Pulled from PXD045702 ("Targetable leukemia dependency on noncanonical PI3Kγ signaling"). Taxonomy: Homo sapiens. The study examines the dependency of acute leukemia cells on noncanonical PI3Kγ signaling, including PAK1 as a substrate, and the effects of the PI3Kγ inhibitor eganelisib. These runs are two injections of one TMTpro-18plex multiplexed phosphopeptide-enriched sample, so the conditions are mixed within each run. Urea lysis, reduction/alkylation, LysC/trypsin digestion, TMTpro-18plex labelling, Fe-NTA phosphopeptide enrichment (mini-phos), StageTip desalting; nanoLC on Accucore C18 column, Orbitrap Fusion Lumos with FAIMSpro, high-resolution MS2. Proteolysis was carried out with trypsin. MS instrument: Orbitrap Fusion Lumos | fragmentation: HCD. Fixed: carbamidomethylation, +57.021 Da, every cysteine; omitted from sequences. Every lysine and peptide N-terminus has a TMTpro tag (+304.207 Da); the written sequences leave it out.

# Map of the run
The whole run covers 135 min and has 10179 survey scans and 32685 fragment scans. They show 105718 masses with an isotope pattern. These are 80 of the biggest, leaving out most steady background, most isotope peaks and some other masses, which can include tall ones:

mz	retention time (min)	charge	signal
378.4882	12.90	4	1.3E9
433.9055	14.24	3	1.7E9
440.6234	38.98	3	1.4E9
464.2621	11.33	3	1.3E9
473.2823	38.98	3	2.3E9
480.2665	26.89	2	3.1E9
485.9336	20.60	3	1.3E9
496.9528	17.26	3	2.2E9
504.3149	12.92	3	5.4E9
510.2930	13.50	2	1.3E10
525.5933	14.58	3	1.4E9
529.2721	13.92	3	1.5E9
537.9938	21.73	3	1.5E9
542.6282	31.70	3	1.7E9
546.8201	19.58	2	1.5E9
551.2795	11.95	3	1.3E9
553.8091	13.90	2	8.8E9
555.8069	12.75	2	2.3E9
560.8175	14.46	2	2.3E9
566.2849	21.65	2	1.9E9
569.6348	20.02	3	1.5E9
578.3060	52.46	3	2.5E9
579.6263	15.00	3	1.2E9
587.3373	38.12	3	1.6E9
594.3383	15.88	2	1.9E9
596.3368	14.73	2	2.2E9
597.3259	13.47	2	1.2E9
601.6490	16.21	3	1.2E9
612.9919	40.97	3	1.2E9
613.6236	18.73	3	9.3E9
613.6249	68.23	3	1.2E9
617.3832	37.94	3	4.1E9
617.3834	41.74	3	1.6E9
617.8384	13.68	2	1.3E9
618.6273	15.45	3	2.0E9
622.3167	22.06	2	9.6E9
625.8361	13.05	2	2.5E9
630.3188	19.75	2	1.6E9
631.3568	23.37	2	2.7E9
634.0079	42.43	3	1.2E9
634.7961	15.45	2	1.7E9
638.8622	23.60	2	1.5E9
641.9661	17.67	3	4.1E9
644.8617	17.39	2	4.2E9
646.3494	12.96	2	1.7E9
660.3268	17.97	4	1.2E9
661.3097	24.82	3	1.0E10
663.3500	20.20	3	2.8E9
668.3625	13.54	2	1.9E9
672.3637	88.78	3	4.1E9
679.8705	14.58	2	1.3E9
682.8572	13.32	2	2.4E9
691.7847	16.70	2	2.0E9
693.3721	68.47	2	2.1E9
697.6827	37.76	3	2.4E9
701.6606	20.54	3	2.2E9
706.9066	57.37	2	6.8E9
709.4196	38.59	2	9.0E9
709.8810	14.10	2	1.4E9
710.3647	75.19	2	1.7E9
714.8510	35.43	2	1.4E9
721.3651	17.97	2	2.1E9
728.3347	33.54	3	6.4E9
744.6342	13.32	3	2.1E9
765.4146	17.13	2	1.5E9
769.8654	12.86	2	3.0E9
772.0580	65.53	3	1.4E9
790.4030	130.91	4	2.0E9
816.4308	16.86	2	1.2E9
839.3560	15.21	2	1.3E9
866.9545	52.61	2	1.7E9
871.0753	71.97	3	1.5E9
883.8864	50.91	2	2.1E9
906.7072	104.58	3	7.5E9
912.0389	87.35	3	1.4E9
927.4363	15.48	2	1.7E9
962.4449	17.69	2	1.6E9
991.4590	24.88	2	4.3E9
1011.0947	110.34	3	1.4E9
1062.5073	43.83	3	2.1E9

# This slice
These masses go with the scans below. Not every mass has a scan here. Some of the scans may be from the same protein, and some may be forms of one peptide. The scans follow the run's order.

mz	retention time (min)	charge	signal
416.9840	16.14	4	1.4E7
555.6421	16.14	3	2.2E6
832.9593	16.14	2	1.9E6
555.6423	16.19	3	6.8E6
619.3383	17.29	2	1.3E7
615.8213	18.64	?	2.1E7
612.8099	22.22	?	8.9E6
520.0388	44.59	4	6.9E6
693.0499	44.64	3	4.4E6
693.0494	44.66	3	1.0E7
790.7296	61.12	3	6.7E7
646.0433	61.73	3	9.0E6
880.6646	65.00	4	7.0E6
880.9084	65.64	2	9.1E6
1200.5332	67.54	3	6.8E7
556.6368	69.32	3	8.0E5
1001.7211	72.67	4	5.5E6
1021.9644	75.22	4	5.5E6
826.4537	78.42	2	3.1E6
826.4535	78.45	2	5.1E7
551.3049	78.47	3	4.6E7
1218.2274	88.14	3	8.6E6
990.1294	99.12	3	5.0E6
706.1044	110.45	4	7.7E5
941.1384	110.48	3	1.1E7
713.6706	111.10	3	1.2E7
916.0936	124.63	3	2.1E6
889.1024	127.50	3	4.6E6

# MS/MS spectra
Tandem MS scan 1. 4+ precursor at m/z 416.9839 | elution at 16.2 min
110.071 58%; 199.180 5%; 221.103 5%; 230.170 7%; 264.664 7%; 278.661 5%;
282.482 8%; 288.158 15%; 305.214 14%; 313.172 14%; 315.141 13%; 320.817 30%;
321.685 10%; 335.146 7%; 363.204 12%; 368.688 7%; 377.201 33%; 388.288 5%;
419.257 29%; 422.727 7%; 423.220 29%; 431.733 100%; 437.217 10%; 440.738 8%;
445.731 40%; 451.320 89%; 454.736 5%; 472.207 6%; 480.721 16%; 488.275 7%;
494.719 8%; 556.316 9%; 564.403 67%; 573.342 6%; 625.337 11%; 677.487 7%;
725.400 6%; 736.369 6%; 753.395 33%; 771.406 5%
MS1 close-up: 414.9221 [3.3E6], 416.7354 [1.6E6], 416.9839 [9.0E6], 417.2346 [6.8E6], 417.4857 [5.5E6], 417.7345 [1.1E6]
Assignment: NHS(+79.97)QHILK [high]
From: Rho GTPase-activating protein 15 (ARHGAP15, Q53QZ3)
Assignments: y1 (451.320) | y2 (564.403) | y3 (677.487) | b1 (419.257) | b2 (556.316) | b2++ (278.661) | b5++ (494.719) | b3-H3PO4 (625.337) | b3-H3PO4++ (313.172) | b4-H3PO4 (753.395) | b4-H3PO4++ (377.201) | b5-H3PO4++ (445.731) | imm(H) (110.071) | intact tag (305.214)

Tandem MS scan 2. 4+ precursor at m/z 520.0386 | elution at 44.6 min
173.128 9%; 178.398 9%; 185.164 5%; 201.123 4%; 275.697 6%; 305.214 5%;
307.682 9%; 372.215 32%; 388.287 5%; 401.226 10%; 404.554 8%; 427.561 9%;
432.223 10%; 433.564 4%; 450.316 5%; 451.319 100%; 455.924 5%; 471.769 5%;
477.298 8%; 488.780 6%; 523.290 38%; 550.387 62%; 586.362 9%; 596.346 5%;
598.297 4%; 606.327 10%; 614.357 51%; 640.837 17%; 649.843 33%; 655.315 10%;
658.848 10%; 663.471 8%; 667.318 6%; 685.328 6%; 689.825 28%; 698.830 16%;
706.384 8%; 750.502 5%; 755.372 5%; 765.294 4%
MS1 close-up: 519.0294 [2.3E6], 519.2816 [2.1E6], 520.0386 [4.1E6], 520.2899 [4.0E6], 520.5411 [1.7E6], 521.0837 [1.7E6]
Assignment: ATHPPPAS(+79.97)PSSLVK [high]
From: Regulator of G-protein signaling 14 (RGS14, O43566)
Assignments: y1 (451.319) | y2 (550.387) | y2++ (275.697) | y3 (663.471) | y4 (750.502) | b2 (477.298) | b3 (614.357) | b3++ (307.682) | b7++ (488.780) | b3-H2O (596.346) | b8-H3PO4++ (523.290) | b10-H2O++ (655.315) | b11-H3PO4++ (658.848) | b11-H2O++ (698.830) | b12-H2O++ (755.372) | a3 (586.362) | internal SL-CO (173.128) | internal SL (201.123) | intact tag (305.214)

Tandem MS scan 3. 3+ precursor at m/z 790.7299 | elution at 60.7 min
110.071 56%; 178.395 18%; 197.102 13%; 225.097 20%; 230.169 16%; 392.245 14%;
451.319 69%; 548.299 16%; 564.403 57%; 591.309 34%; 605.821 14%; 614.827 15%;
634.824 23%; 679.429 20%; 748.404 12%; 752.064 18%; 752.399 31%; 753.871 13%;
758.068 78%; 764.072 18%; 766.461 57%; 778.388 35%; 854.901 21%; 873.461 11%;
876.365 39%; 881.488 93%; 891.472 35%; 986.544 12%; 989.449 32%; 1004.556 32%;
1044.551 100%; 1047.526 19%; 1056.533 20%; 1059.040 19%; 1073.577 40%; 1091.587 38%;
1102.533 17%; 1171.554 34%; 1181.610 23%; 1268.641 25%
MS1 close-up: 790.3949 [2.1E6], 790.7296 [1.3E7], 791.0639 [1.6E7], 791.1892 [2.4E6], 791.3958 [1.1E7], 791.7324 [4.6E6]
Assignment: SSS(+79.97)TELLSHYDSDIK [low] / SS(+79.97)STELLSHYDSDIK [very low] / SSST(+79.97)ELLSHYDSDIK [very low]
Localization is not certain.
From: Rho GTPase-activating protein 15 (ARHGAP15, Q53QZ3)
Assignments under the best match: y1 (451.319) | y2 (564.403) | y3 (679.429) | y4 (766.461) | y5 (881.488) | y6 (1044.551) | y7 (1181.610) | y7++ (591.309) | y8 (1268.641) | y8++ (634.824) | b1 (392.245) | b5 (876.365) | b6 (989.449) | b7 (1102.533) | b3-H3PO4 (548.299) | b5-H3PO4 (778.388) | b6-H3PO4 (891.472) | b7-H3PO4 (1004.556) | b8-H3PO4 (1091.587) | b8-H2O (1171.554) | b9-H3PO4++ (614.827) | b11-H3PO4++ (753.871) | b13-H3PO4++ (854.901) | prec-H3PO4+++ (758.068) | internal SH-CO (197.102) | internal SH (225.097) | imm(H) (110.071)

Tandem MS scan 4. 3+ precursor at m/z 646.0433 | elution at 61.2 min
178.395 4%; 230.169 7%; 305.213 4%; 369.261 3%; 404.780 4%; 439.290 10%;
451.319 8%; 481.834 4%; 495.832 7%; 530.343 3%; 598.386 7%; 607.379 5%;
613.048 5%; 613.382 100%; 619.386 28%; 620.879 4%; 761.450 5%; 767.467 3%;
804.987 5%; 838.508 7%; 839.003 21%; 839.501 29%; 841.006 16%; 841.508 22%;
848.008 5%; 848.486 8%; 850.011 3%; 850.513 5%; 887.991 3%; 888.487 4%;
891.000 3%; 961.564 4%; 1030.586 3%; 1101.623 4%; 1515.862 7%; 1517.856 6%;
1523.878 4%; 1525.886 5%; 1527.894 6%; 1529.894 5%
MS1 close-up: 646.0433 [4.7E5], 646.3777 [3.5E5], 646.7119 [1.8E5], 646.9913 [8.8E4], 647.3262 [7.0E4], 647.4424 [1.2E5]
Assignment: KAS(+79.97)ISYFK [high]
From: SWI/SNF-related matrix-associated actin-dependent regulator of chromatin subfamily A containing DEAD/H box 1 (SMARCAD1, Q9H4L7)
Assignments: y1 (451.319) | y2 (598.386) | y3 (761.450) | y4 (848.486) | y5 (961.564) | b1++ (369.261) | b2++ (404.780) | y6-H3PO4 (1030.586) | y7-H3PO4 (1101.623) | b3-H3PO4++ (439.290) | b4-H3PO4++ (495.832) | b6-H3PO4++ (620.879) | prec-H3PO4+++ (613.382) | intact tag (305.213)

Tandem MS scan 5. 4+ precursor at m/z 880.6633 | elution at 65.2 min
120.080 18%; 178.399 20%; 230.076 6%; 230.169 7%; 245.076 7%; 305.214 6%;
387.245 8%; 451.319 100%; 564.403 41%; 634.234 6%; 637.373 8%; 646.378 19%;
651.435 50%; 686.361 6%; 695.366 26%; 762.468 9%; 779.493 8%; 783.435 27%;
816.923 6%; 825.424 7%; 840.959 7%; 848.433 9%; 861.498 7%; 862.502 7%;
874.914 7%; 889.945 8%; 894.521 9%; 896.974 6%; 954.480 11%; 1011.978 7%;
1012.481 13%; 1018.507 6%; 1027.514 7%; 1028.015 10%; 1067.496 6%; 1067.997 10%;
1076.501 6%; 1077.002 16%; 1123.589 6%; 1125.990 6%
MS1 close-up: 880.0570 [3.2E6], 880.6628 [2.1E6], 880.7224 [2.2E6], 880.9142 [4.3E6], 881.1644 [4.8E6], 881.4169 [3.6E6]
Assignment: KLSS(+79.97)SS(+79.97)EPYEEDEFNDDQSIK [very low] / KLSS(+79.97)S(+79.97)SEPYEEDEFNDDQSIK [very low] / KLSSS(+79.97)S(+79.97)EPYEEDEFNDDQSIK [very low] / KLS(+79.97)SSS(+79.97)EPYEEDEFNDDQSIK [very low]
Localization is not certain.
From: SWI/SNF-related matrix-associated actin-dependent regulator of chromatin subfamily A containing DEAD/H box 1 (SMARCAD1, Q9H4L7), if the peptide is right
Assignments under the best match: y1 (451.319) | y2 (564.403) | y3 (651.435) | y4 (779.493) | y5 (894.521) | y7 (1123.589) | y4-NH3 (762.468) | b7-H3PO4++ (695.366) | b9-H3PO4++ (825.424) | b10-H3PO4++ (889.945) | b12-H3PO4++ (1011.978) | b13-H3PO4++ (1076.501) | internal ND (230.076) | internal ED (245.076) | internal PYEED (634.234) | imm(F) (120.080) | intact tag (305.214) | b12-H3PO4++ isotope (1012.481)

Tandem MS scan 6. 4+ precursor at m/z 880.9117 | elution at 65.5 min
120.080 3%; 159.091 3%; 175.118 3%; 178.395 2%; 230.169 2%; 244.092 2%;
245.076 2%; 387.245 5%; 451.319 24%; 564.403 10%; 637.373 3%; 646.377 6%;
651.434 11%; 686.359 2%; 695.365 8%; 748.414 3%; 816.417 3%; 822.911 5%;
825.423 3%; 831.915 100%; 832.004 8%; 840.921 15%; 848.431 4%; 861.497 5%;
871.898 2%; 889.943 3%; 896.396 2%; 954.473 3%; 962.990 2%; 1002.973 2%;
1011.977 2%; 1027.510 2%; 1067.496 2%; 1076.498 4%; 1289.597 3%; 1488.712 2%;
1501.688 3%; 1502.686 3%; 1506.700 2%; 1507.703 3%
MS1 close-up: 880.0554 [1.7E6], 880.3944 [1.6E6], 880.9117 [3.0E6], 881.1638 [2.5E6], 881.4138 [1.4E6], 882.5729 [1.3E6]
Assignment: KLSS(+79.97)SS(+79.97)EPYEEDEFNDDQSIK isolated at M+1 [very low] / KLSSS(+79.97)S(+79.97)EPYEEDEFNDDQSIK isolated at M+1 [very low] / KLS(+79.97)SSS(+79.97)EPYEEDEFNDDQSIK isolated at M+1 [very low] / KLSS(+79.97)S(+79.97)SEPYEEDEFNDDQSIK isolated at M+1 [very low]
Localization is not certain.
From: SWI/SNF-related matrix-associated actin-dependent regulator of chromatin subfamily A containing DEAD/H box 1 (SMARCAD1, Q9H4L7), if the peptide is right
Assignments under the best match: y1 (451.319) | y2 (564.403) | y3 (651.434) | b7-H3PO4++ (695.365) | b9-H3PO4++ (825.423) | b10-H3PO4++ (889.943) | b11-H3PO4++ (954.473) | b12-H3PO4++ (1011.977) | b13-H3PO4++ (1076.498) | imm(F) (120.080)

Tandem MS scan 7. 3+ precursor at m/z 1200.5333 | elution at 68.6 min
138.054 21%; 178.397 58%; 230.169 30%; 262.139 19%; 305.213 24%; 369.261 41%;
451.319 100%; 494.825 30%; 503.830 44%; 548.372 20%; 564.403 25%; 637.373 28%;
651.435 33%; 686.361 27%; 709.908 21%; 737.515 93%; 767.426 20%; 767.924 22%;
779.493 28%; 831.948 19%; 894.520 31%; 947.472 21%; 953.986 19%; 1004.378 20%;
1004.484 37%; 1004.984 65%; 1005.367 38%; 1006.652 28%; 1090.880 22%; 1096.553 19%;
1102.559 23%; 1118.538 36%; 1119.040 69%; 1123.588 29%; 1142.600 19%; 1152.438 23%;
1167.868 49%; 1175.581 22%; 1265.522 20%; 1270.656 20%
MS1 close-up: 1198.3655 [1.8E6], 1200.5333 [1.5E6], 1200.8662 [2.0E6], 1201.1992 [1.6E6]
Assignment: KLSS(+79.97)S(+79.97)S(+79.97)EPYEEDEFNDDQSIK [low] / KLSS(+79.97)SS(+79.97)EPY(+79.97)EEDEFNDDQSIK [very low] / KLS(+79.97)SS(+79.97)S(+79.97)EPYEEDEFNDDQSIK [very low] / KLS(+79.97)SSS(+79.97)EPY(+79.97)EEDEFNDDQSIK [very low]
Localization is not certain.
From: SWI/SNF-related matrix-associated actin-dependent regulator of chromatin subfamily A containing DEAD/H box 1 (SMARCAD1, Q9H4L7), if the peptide is right
Assignments under the best match: y1 (451.319) | y2 (564.403) | y3 (651.435) | y4 (779.493) | y5 (894.520) | y7 (1123.588) | y8 (1270.656) | b1 (737.515) | b1++ (369.261) | b4-H3PO4 (1006.652) | b4-H3PO4++ (503.830) | prec-H3PO4+++ (1167.868) | intact tag (305.213)

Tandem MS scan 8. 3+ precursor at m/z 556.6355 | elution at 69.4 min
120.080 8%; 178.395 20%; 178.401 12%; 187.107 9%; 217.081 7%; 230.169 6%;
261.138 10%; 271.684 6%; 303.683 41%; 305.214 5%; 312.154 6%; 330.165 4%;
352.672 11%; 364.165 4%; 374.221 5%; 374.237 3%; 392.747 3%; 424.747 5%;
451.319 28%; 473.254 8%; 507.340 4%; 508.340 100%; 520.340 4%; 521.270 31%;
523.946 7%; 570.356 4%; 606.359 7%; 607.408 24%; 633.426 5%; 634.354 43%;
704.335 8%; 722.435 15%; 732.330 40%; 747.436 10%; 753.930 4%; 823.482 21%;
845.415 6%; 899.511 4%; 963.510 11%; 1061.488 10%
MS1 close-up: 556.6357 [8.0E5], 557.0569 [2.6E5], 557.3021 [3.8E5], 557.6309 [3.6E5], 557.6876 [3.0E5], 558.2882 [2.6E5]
Assignment: S(+79.97)M(+15.99)ILTDVGK [high]
From: Rho GTPase-activating protein 15 (ARHGAP15, Q53QZ3)
Assignments: y1 (451.319) | y2 (508.340) | y3 (607.408) | y4 (722.435) | y5 (823.482) | b3 (732.330) | b4 (845.415) | b6 (1061.488) | b2-H3PO4 (521.270) | b3-H3PO4 (634.354) | b4-H3PO4 (747.436) | b6-H3PO4 (963.510) | a3 (704.335) | internal TD (217.081) | internal LTD-H2O (312.154) | internal LTD (330.165) | intact tag (305.214)

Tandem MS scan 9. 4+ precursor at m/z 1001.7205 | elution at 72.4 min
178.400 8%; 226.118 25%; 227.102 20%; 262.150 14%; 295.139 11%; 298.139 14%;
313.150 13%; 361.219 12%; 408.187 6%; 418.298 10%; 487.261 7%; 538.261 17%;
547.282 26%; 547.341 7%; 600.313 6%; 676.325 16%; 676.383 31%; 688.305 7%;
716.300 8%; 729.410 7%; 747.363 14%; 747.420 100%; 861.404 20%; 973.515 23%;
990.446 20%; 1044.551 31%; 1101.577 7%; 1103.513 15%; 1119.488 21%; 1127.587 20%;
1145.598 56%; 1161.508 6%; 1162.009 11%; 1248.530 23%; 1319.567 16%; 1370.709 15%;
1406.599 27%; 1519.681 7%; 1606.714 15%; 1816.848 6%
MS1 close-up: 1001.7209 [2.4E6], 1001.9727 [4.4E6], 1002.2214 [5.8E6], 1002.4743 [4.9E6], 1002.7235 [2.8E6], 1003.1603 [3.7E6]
Assignment: IEEAPEATPQPSQPGPSS(+79.97)PISLSAEEENAEGEVSR [medium] / IEEAPEATPQPSQPGPS(+79.97)SPISLSAEEENAEGEVSR [very low]
Localization is not certain.
From: SWI/SNF-related matrix-associated actin-dependent regulator of chromatin subfamily A containing DEAD/H box 1 (SMARCAD1, Q9H4L7)
Assignments under the best match: y2 (262.150) | y3 (361.219) | y5 (547.282) | y6 (676.325) | y7 (747.363) | y8 (861.404) | y9 (990.446) | y10 (1119.488) | y11 (1248.530) | y12 (1319.567) | y13 (1406.599) | y14 (1519.681) | y15 (1606.714) | y17 (1816.848) | y22++ (1161.508) | b1 (418.298) | b2 (547.341) | b3 (676.383) | b4 (747.420) | b6 (973.515) | b7 (1044.551) | b8 (1145.598) | b10 (1370.709) | b4-H2O (729.410) | b8-H2O (1127.587) | internal PQ (226.118) | internal PE (227.102) | internal QPS-H2O (295.139) | internal EAP (298.139) | internal QPS (313.150) | internal PQPSQ (538.261) | y22++ isotope (1162.009)

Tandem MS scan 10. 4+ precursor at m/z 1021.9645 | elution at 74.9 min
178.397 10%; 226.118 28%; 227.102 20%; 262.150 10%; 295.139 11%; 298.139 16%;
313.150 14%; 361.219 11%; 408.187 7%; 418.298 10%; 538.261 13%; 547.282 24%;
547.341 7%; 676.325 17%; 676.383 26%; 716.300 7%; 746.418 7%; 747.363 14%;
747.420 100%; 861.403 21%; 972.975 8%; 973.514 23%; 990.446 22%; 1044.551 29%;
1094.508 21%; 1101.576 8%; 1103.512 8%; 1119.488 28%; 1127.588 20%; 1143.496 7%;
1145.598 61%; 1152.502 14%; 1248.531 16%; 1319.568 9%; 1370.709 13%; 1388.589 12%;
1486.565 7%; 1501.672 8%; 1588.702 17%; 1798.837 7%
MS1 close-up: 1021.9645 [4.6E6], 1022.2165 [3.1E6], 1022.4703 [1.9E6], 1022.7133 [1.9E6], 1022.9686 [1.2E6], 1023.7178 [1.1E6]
Assignment: IEEAPEATPQPSQPGPSS(+79.97)PISLS(+79.97)AEEENAEGEVSR isolated at M+1 [medium] / IEEAPEATPQPSQPGPS(+79.97)SPISLS(+79.97)AEEENAEGEVSR isolated at M+1 [very low] / IEEAPEATPQPS(+79.97)QPGPSSPISLS(+79.97)AEEENAEGEVSR isolated at M+1 [very low]
Localization is not certain.
From: SWI/SNF-related matrix-associated actin-dependent regulator of chromatin subfamily A containing DEAD/H box 1 (SMARCAD1, Q9H4L7)
Assignments under the best match: y2 (262.150) | y3 (361.219) | y5 (547.282) | y6 (676.325) | y7 (747.363) | y8 (861.403) | y9 (990.446) | y10 (1119.488) | y11 (1248.531) | y12 (1319.568) | y13 (1486.565) | b1 (418.298) | b2 (547.341) | b3 (676.383) | b4 (747.420) | b6 (973.514) | b7 (1044.551) | b8 (1145.598) | b10 (1370.709) | y13-H3PO4 (1388.589) | y14-H3PO4 (1501.672) | y15-H3PO4 (1588.702) | y17-H3PO4 (1798.837) | y22-H3PO4++ (1152.502) | b8-H2O (1127.588) | internal PQ (226.118) | internal PE (227.102) | internal QPS-H2O (295.139) | internal EAP (298.139) | internal QPS (313.150) | internal PQPSQ (538.261)

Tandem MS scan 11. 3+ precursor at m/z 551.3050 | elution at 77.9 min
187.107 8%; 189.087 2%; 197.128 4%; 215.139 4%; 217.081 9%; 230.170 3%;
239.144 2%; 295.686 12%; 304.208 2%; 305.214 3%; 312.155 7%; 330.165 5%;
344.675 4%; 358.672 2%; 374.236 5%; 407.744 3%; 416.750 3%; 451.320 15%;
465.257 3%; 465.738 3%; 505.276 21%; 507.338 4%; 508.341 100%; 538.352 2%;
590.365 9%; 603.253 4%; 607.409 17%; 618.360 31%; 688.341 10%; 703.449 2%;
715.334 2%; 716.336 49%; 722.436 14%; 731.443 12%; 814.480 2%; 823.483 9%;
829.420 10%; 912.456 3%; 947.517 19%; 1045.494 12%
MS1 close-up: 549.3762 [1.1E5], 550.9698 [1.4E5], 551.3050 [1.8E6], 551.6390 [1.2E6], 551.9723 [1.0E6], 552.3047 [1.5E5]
Compared with scan 8, the neutral mass is about 15.99 Da lighter. Recurring here: scan 8's y1, y2, y3, y4 and y5. Shifted by that mass: that scan's b3 to 716.336, b4 to 829.420, b6 to 1045.494.
Assignment: S(+79.97)MILTDVGK [high]
From: Rho GTPase-activating protein 15 (ARHGAP15, Q53QZ3)
Assignments: y1 (451.320) | y2 (508.341) | y3 (607.409) | y3++ (304.208) | y4 (722.436) | y5 (823.483) | b2 (603.253) | b3 (716.336) | b4 (829.420) | b6 (1045.494) | b2-H3PO4 (505.276) | b3-H3PO4 (618.360) | b4-H3PO4 (731.443) | b5-H2O (912.456) | b6-H3PO4 (947.517) | a3 (688.341) | internal TD-CO (189.087) | internal LT-H2O (197.128) | internal LT (215.139) | internal TD (217.081) | internal LTD-H2O (312.155) | internal LTD (330.165) | intact tag (305.214)

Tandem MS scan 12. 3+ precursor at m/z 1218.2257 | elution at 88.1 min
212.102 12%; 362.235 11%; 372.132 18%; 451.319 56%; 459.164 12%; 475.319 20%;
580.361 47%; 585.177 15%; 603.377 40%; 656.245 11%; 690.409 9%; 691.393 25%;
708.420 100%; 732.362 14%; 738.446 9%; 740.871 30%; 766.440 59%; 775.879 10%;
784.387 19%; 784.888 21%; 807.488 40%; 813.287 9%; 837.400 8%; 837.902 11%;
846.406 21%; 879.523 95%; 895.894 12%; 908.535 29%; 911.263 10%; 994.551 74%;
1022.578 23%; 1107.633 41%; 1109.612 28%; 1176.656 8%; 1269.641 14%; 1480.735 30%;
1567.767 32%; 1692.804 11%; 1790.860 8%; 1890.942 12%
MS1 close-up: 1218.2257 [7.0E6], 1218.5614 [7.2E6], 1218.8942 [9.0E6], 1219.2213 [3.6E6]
Assignment: GIQYIDLSS(+79.97)DS(+79.97)EDVVSPNCSNTVQEK [low] / GIQYIDLS(+79.97)SDS(+79.97)EDVVSPNCSNTVQEK [very low] / GIQYIDLS(+79.97)S(+79.97)DSEDVVSPNCSNTVQEK [very low]
Localization is not certain.
From: SWI/SNF-related matrix-associated actin-dependent regulator of chromatin subfamily A containing DEAD/H box 1 (SMARCAD1, Q9H4L7)
Assignments under the best match: y1 (451.319) | y2 (580.361) | y3 (708.420) | y4 (807.488) | y5 (908.535) | y6 (1022.578) | y7 (1109.612) | y8 (1269.641) | y10 (1480.735) | y10++ (740.871) | y11 (1567.767) | y11++ (784.387) | b1 (362.235) | b2 (475.319) | b3 (603.377) | b4 (766.440) | b5 (879.523) | b6 (994.551) | b7 (1107.633) | y3-H2O (690.409) | y3-NH3 (691.393) | y10-NH3++ (732.362) | y11-NH3++ (775.879) | b8-H2O (1176.656) | a4 (738.446) | internal PN (212.102) | internal PNC (372.132) | internal SPNC (459.164) | y11++ isotope (784.888)

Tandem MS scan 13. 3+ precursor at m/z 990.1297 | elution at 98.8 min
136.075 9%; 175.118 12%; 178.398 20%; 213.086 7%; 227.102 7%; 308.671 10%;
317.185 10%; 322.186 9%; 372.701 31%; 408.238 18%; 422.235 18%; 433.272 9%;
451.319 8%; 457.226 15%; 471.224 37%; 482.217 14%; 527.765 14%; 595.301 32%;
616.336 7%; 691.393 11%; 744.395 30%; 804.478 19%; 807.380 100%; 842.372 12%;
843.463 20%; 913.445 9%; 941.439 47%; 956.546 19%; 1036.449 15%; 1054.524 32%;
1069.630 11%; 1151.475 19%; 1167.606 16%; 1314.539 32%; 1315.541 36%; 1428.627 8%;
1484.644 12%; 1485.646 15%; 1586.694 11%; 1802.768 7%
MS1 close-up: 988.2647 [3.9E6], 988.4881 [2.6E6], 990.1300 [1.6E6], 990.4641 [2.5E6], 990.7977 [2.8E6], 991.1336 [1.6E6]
Assignment: QNS(+79.97)QVLLSETGIYDNDPDLCFR [high]
From: B- and T-lymphocyte attenuator (BTLA, Q7Z6A9)
Assignments: y1 (175.118) | y2 (322.186) | y3 (482.217) | y4 (595.301) | y6 (807.380) | y8 (1036.449) | y9 (1151.475) | y10 (1314.539) | y12 (1484.644) | b1 (433.272) | b4 (842.372) | b5 (941.439) | b6 (1054.524) | b7 (1167.606) | b3-H3PO4 (616.336) | b4-H3PO4 (744.395) | b5-H3PO4 (843.463) | b6-H3PO4 (956.546) | b7-H3PO4 (1069.630) | a5 (913.445) | internal DP (213.086) | imm(Y) (136.075) | y10 isotope (1315.541) | y12 isotope (1485.646)

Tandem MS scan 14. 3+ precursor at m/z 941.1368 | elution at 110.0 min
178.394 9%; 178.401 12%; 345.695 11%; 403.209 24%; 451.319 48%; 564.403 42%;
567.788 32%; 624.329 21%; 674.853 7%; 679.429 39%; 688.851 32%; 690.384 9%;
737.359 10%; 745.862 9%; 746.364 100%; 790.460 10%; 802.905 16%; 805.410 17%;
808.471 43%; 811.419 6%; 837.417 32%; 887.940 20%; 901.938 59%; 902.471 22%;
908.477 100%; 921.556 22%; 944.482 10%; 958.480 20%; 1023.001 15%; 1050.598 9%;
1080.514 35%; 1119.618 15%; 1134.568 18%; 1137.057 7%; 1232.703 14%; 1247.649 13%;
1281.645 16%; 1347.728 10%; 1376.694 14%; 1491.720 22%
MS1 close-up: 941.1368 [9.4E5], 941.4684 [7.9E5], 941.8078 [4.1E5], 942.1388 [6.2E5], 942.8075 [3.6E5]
Assignment: RNDDISELEDLS(+79.97)ELEDLK [high]
From: SWI/SNF-related matrix-associated actin-dependent regulator of chromatin subfamily A containing DEAD/H box 1 (SMARCAD1, Q9H4L7)
Assignments: y1 (451.319) | y2 (564.403) | y3 (679.429) | y4 (808.471) | y5 (921.556) | y6 (1050.598) | b3 (690.384) | b3++ (345.695) | b4 (805.410) | b4++ (403.209) | b7 (1134.568) | b7++ (567.788) | b8 (1247.649) | b8++ (624.329) | b9 (1376.694) | b9++ (688.851) | b10 (1491.720) | b10++ (746.364) | b11++ (802.905) | y4-H2O (790.460) | y7-H3PO4 (1119.618) | y8-H3PO4 (1232.703) | y9-H3PO4 (1347.728) | b10-H2O++ (737.359) | b12-H3PO4++ (837.417) | b13-H3PO4++ (901.938) | b14-H3PO4++ (958.480) | b15-H3PO4++ (1023.001) | b16-H3PO4++ (1080.514) | b17-H3PO4++ (1137.057) | prec-H3PO4+++ (908.477)

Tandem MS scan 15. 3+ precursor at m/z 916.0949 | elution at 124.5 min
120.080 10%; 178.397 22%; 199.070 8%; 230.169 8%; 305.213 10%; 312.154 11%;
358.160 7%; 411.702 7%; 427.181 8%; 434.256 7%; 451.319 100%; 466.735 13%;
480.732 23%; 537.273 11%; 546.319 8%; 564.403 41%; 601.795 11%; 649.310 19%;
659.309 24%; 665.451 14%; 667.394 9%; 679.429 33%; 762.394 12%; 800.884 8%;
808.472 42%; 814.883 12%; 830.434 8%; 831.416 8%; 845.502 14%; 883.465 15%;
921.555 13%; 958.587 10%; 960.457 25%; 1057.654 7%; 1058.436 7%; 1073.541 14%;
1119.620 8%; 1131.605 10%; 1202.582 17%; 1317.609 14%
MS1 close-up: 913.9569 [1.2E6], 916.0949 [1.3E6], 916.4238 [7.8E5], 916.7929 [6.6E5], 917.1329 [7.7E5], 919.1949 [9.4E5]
Assignment: NDDIS(+79.97)ELEDLS(+79.97)ELEDLK isolated at M+1 [high]
From: SWI/SNF-related matrix-associated actin-dependent regulator of chromatin subfamily A containing DEAD/H box 1 (SMARCAD1, Q9H4L7)
Assignments: y1 (451.319) | y2 (564.403) | y3 (679.429) | y4 (808.472) | y5 (921.555) | b3 (649.310) | b4 (762.394) | b6 (1058.436) | y7-H3PO4 (1119.620) | b5-H3PO4 (831.416) | b6-H3PO4 (960.457) | b7-H3PO4 (1073.541) | b8-H3PO4 (1202.582) | b9-H3PO4 (1317.609) | internal LED (358.160) | intact tag (305.213)

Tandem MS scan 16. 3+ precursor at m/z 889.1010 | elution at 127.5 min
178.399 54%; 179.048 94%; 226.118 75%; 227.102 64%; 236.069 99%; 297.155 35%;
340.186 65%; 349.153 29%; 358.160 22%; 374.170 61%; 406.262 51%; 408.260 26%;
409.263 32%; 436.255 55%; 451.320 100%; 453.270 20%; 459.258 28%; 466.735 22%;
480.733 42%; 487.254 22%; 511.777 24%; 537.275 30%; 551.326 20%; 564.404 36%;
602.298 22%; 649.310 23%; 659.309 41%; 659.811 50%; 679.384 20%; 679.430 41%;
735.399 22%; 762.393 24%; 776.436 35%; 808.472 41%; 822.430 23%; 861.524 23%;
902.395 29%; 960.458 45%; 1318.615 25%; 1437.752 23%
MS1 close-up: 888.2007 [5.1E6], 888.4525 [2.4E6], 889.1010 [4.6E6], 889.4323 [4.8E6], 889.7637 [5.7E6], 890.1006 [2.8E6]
Compared with scan 14, this peptide measures about 156.11 Da lighter. Shared peaks include scan 14's y1, y2, y3 and y4. Moved by the same mass: scan 14's b4 to 649.310 (b3 here).
Assignment: NDDIS(+79.97)ELEDLSELEDLK [fairly high]
From: SWI/SNF-related matrix-associated actin-dependent regulator of chromatin subfamily A containing DEAD/H box 1 (SMARCAD1, Q9H4L7)
Assignments: y1 (451.320) | y2 (564.404) | y3 (679.430) | y4 (808.472) | b3 (649.310) | b4 (762.393) | b6-H3PO4 (960.458)

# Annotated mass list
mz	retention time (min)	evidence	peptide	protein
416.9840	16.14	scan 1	NHS(+79.97)QHILK	ARHGAP15
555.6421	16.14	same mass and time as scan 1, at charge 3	NHS(+79.97)QHILK	ARHGAP15
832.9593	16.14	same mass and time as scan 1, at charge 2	NHS(+79.97)QHILK	ARHGAP15
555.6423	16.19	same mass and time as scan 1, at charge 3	NHS(+79.97)QHILK	ARHGAP15
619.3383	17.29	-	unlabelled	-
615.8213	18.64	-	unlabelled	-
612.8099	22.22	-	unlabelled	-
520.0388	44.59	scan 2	ATHPPPAS(+79.97)PSSLVK	RGS14
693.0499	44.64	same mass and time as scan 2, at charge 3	ATHPPPAS(+79.97)PSSLVK	RGS14
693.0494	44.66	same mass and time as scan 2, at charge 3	ATHPPPAS(+79.97)PSSLVK	RGS14
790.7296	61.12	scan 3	SSS(+79.97)TELLSHYDSDIK (site uncertain)	ARHGAP15
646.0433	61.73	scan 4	KAS(+79.97)ISYFK	SMARCAD1
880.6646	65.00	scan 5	KLSS(+79.97)SS(+79.97)EPYEEDEFNDDQSIK (only a guess)	SMARCAD1, if the peptide is right
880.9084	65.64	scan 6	KLSS(+79.97)SS(+79.97)EPYEEDEFNDDQSIK isolated at M+1 (only a guess)	SMARCAD1, if the peptide is right
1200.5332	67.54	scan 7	KLSS(+79.97)S(+79.97)S(+79.97)EPYEEDEFNDDQSIK (only a guess)	SMARCAD1, if the peptide is right
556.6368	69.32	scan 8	S(+79.97)M(+15.99)ILTDVGK	ARHGAP15
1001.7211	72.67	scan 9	IEEAPEATPQPSQPGPSS(+79.97)PISLSAEEENAEGEVSR (site uncertain)	SMARCAD1
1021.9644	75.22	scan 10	IEEAPEATPQPSQPGPSS(+79.97)PISLS(+79.97)AEEENAEGEVSR isolated at M+1 (site uncertain)	SMARCAD1
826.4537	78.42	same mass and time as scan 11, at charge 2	S(+79.97)MILTDVGK	ARHGAP15
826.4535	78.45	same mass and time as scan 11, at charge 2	S(+79.97)MILTDVGK	ARHGAP15
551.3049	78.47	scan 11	S(+79.97)MILTDVGK	ARHGAP15
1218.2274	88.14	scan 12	GIQYIDLSS(+79.97)DS(+79.97)EDVVSPNCSNTVQEK (site uncertain)	SMARCAD1
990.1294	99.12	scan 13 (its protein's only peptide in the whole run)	QNS(+79.97)QVLLSETGIYDNDPDLCFR	BTLA (rests on one peptide)
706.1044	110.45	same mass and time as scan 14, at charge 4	RNDDISELEDLS(+79.97)ELEDLK	SMARCAD1
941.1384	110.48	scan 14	RNDDISELEDLS(+79.97)ELEDLK	SMARCAD1
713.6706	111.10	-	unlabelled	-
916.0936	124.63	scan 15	NDDIS(+79.97)ELEDLS(+79.97)ELEDLK isolated at M+1	SMARCAD1
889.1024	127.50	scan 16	NDDIS(+79.97)ELEDLSELEDLK	SMARCAD1

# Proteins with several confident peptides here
- Scans 1, 3, 8 and 11: 3 peptides of Rho GTPase-activating protein 15 (ARHGAP15, Q53QZ3). These scans cover residues 43-51, 62-69 and 210-224 of its 475 residues.
- Scans 4, 9, 10, 12, 14, 15 and 16: 5 peptides of SWI/SNF-related matrix-associated actin-dependent regulator of chromatin subfamily A containing DEAD/H box 1 (SMARCAD1, Q9H4L7). These scans cover residues 17-51, 77-84, 88-113 and 141-158 of its 1026 residues. Scans 5, 6 and 7 may belong here too.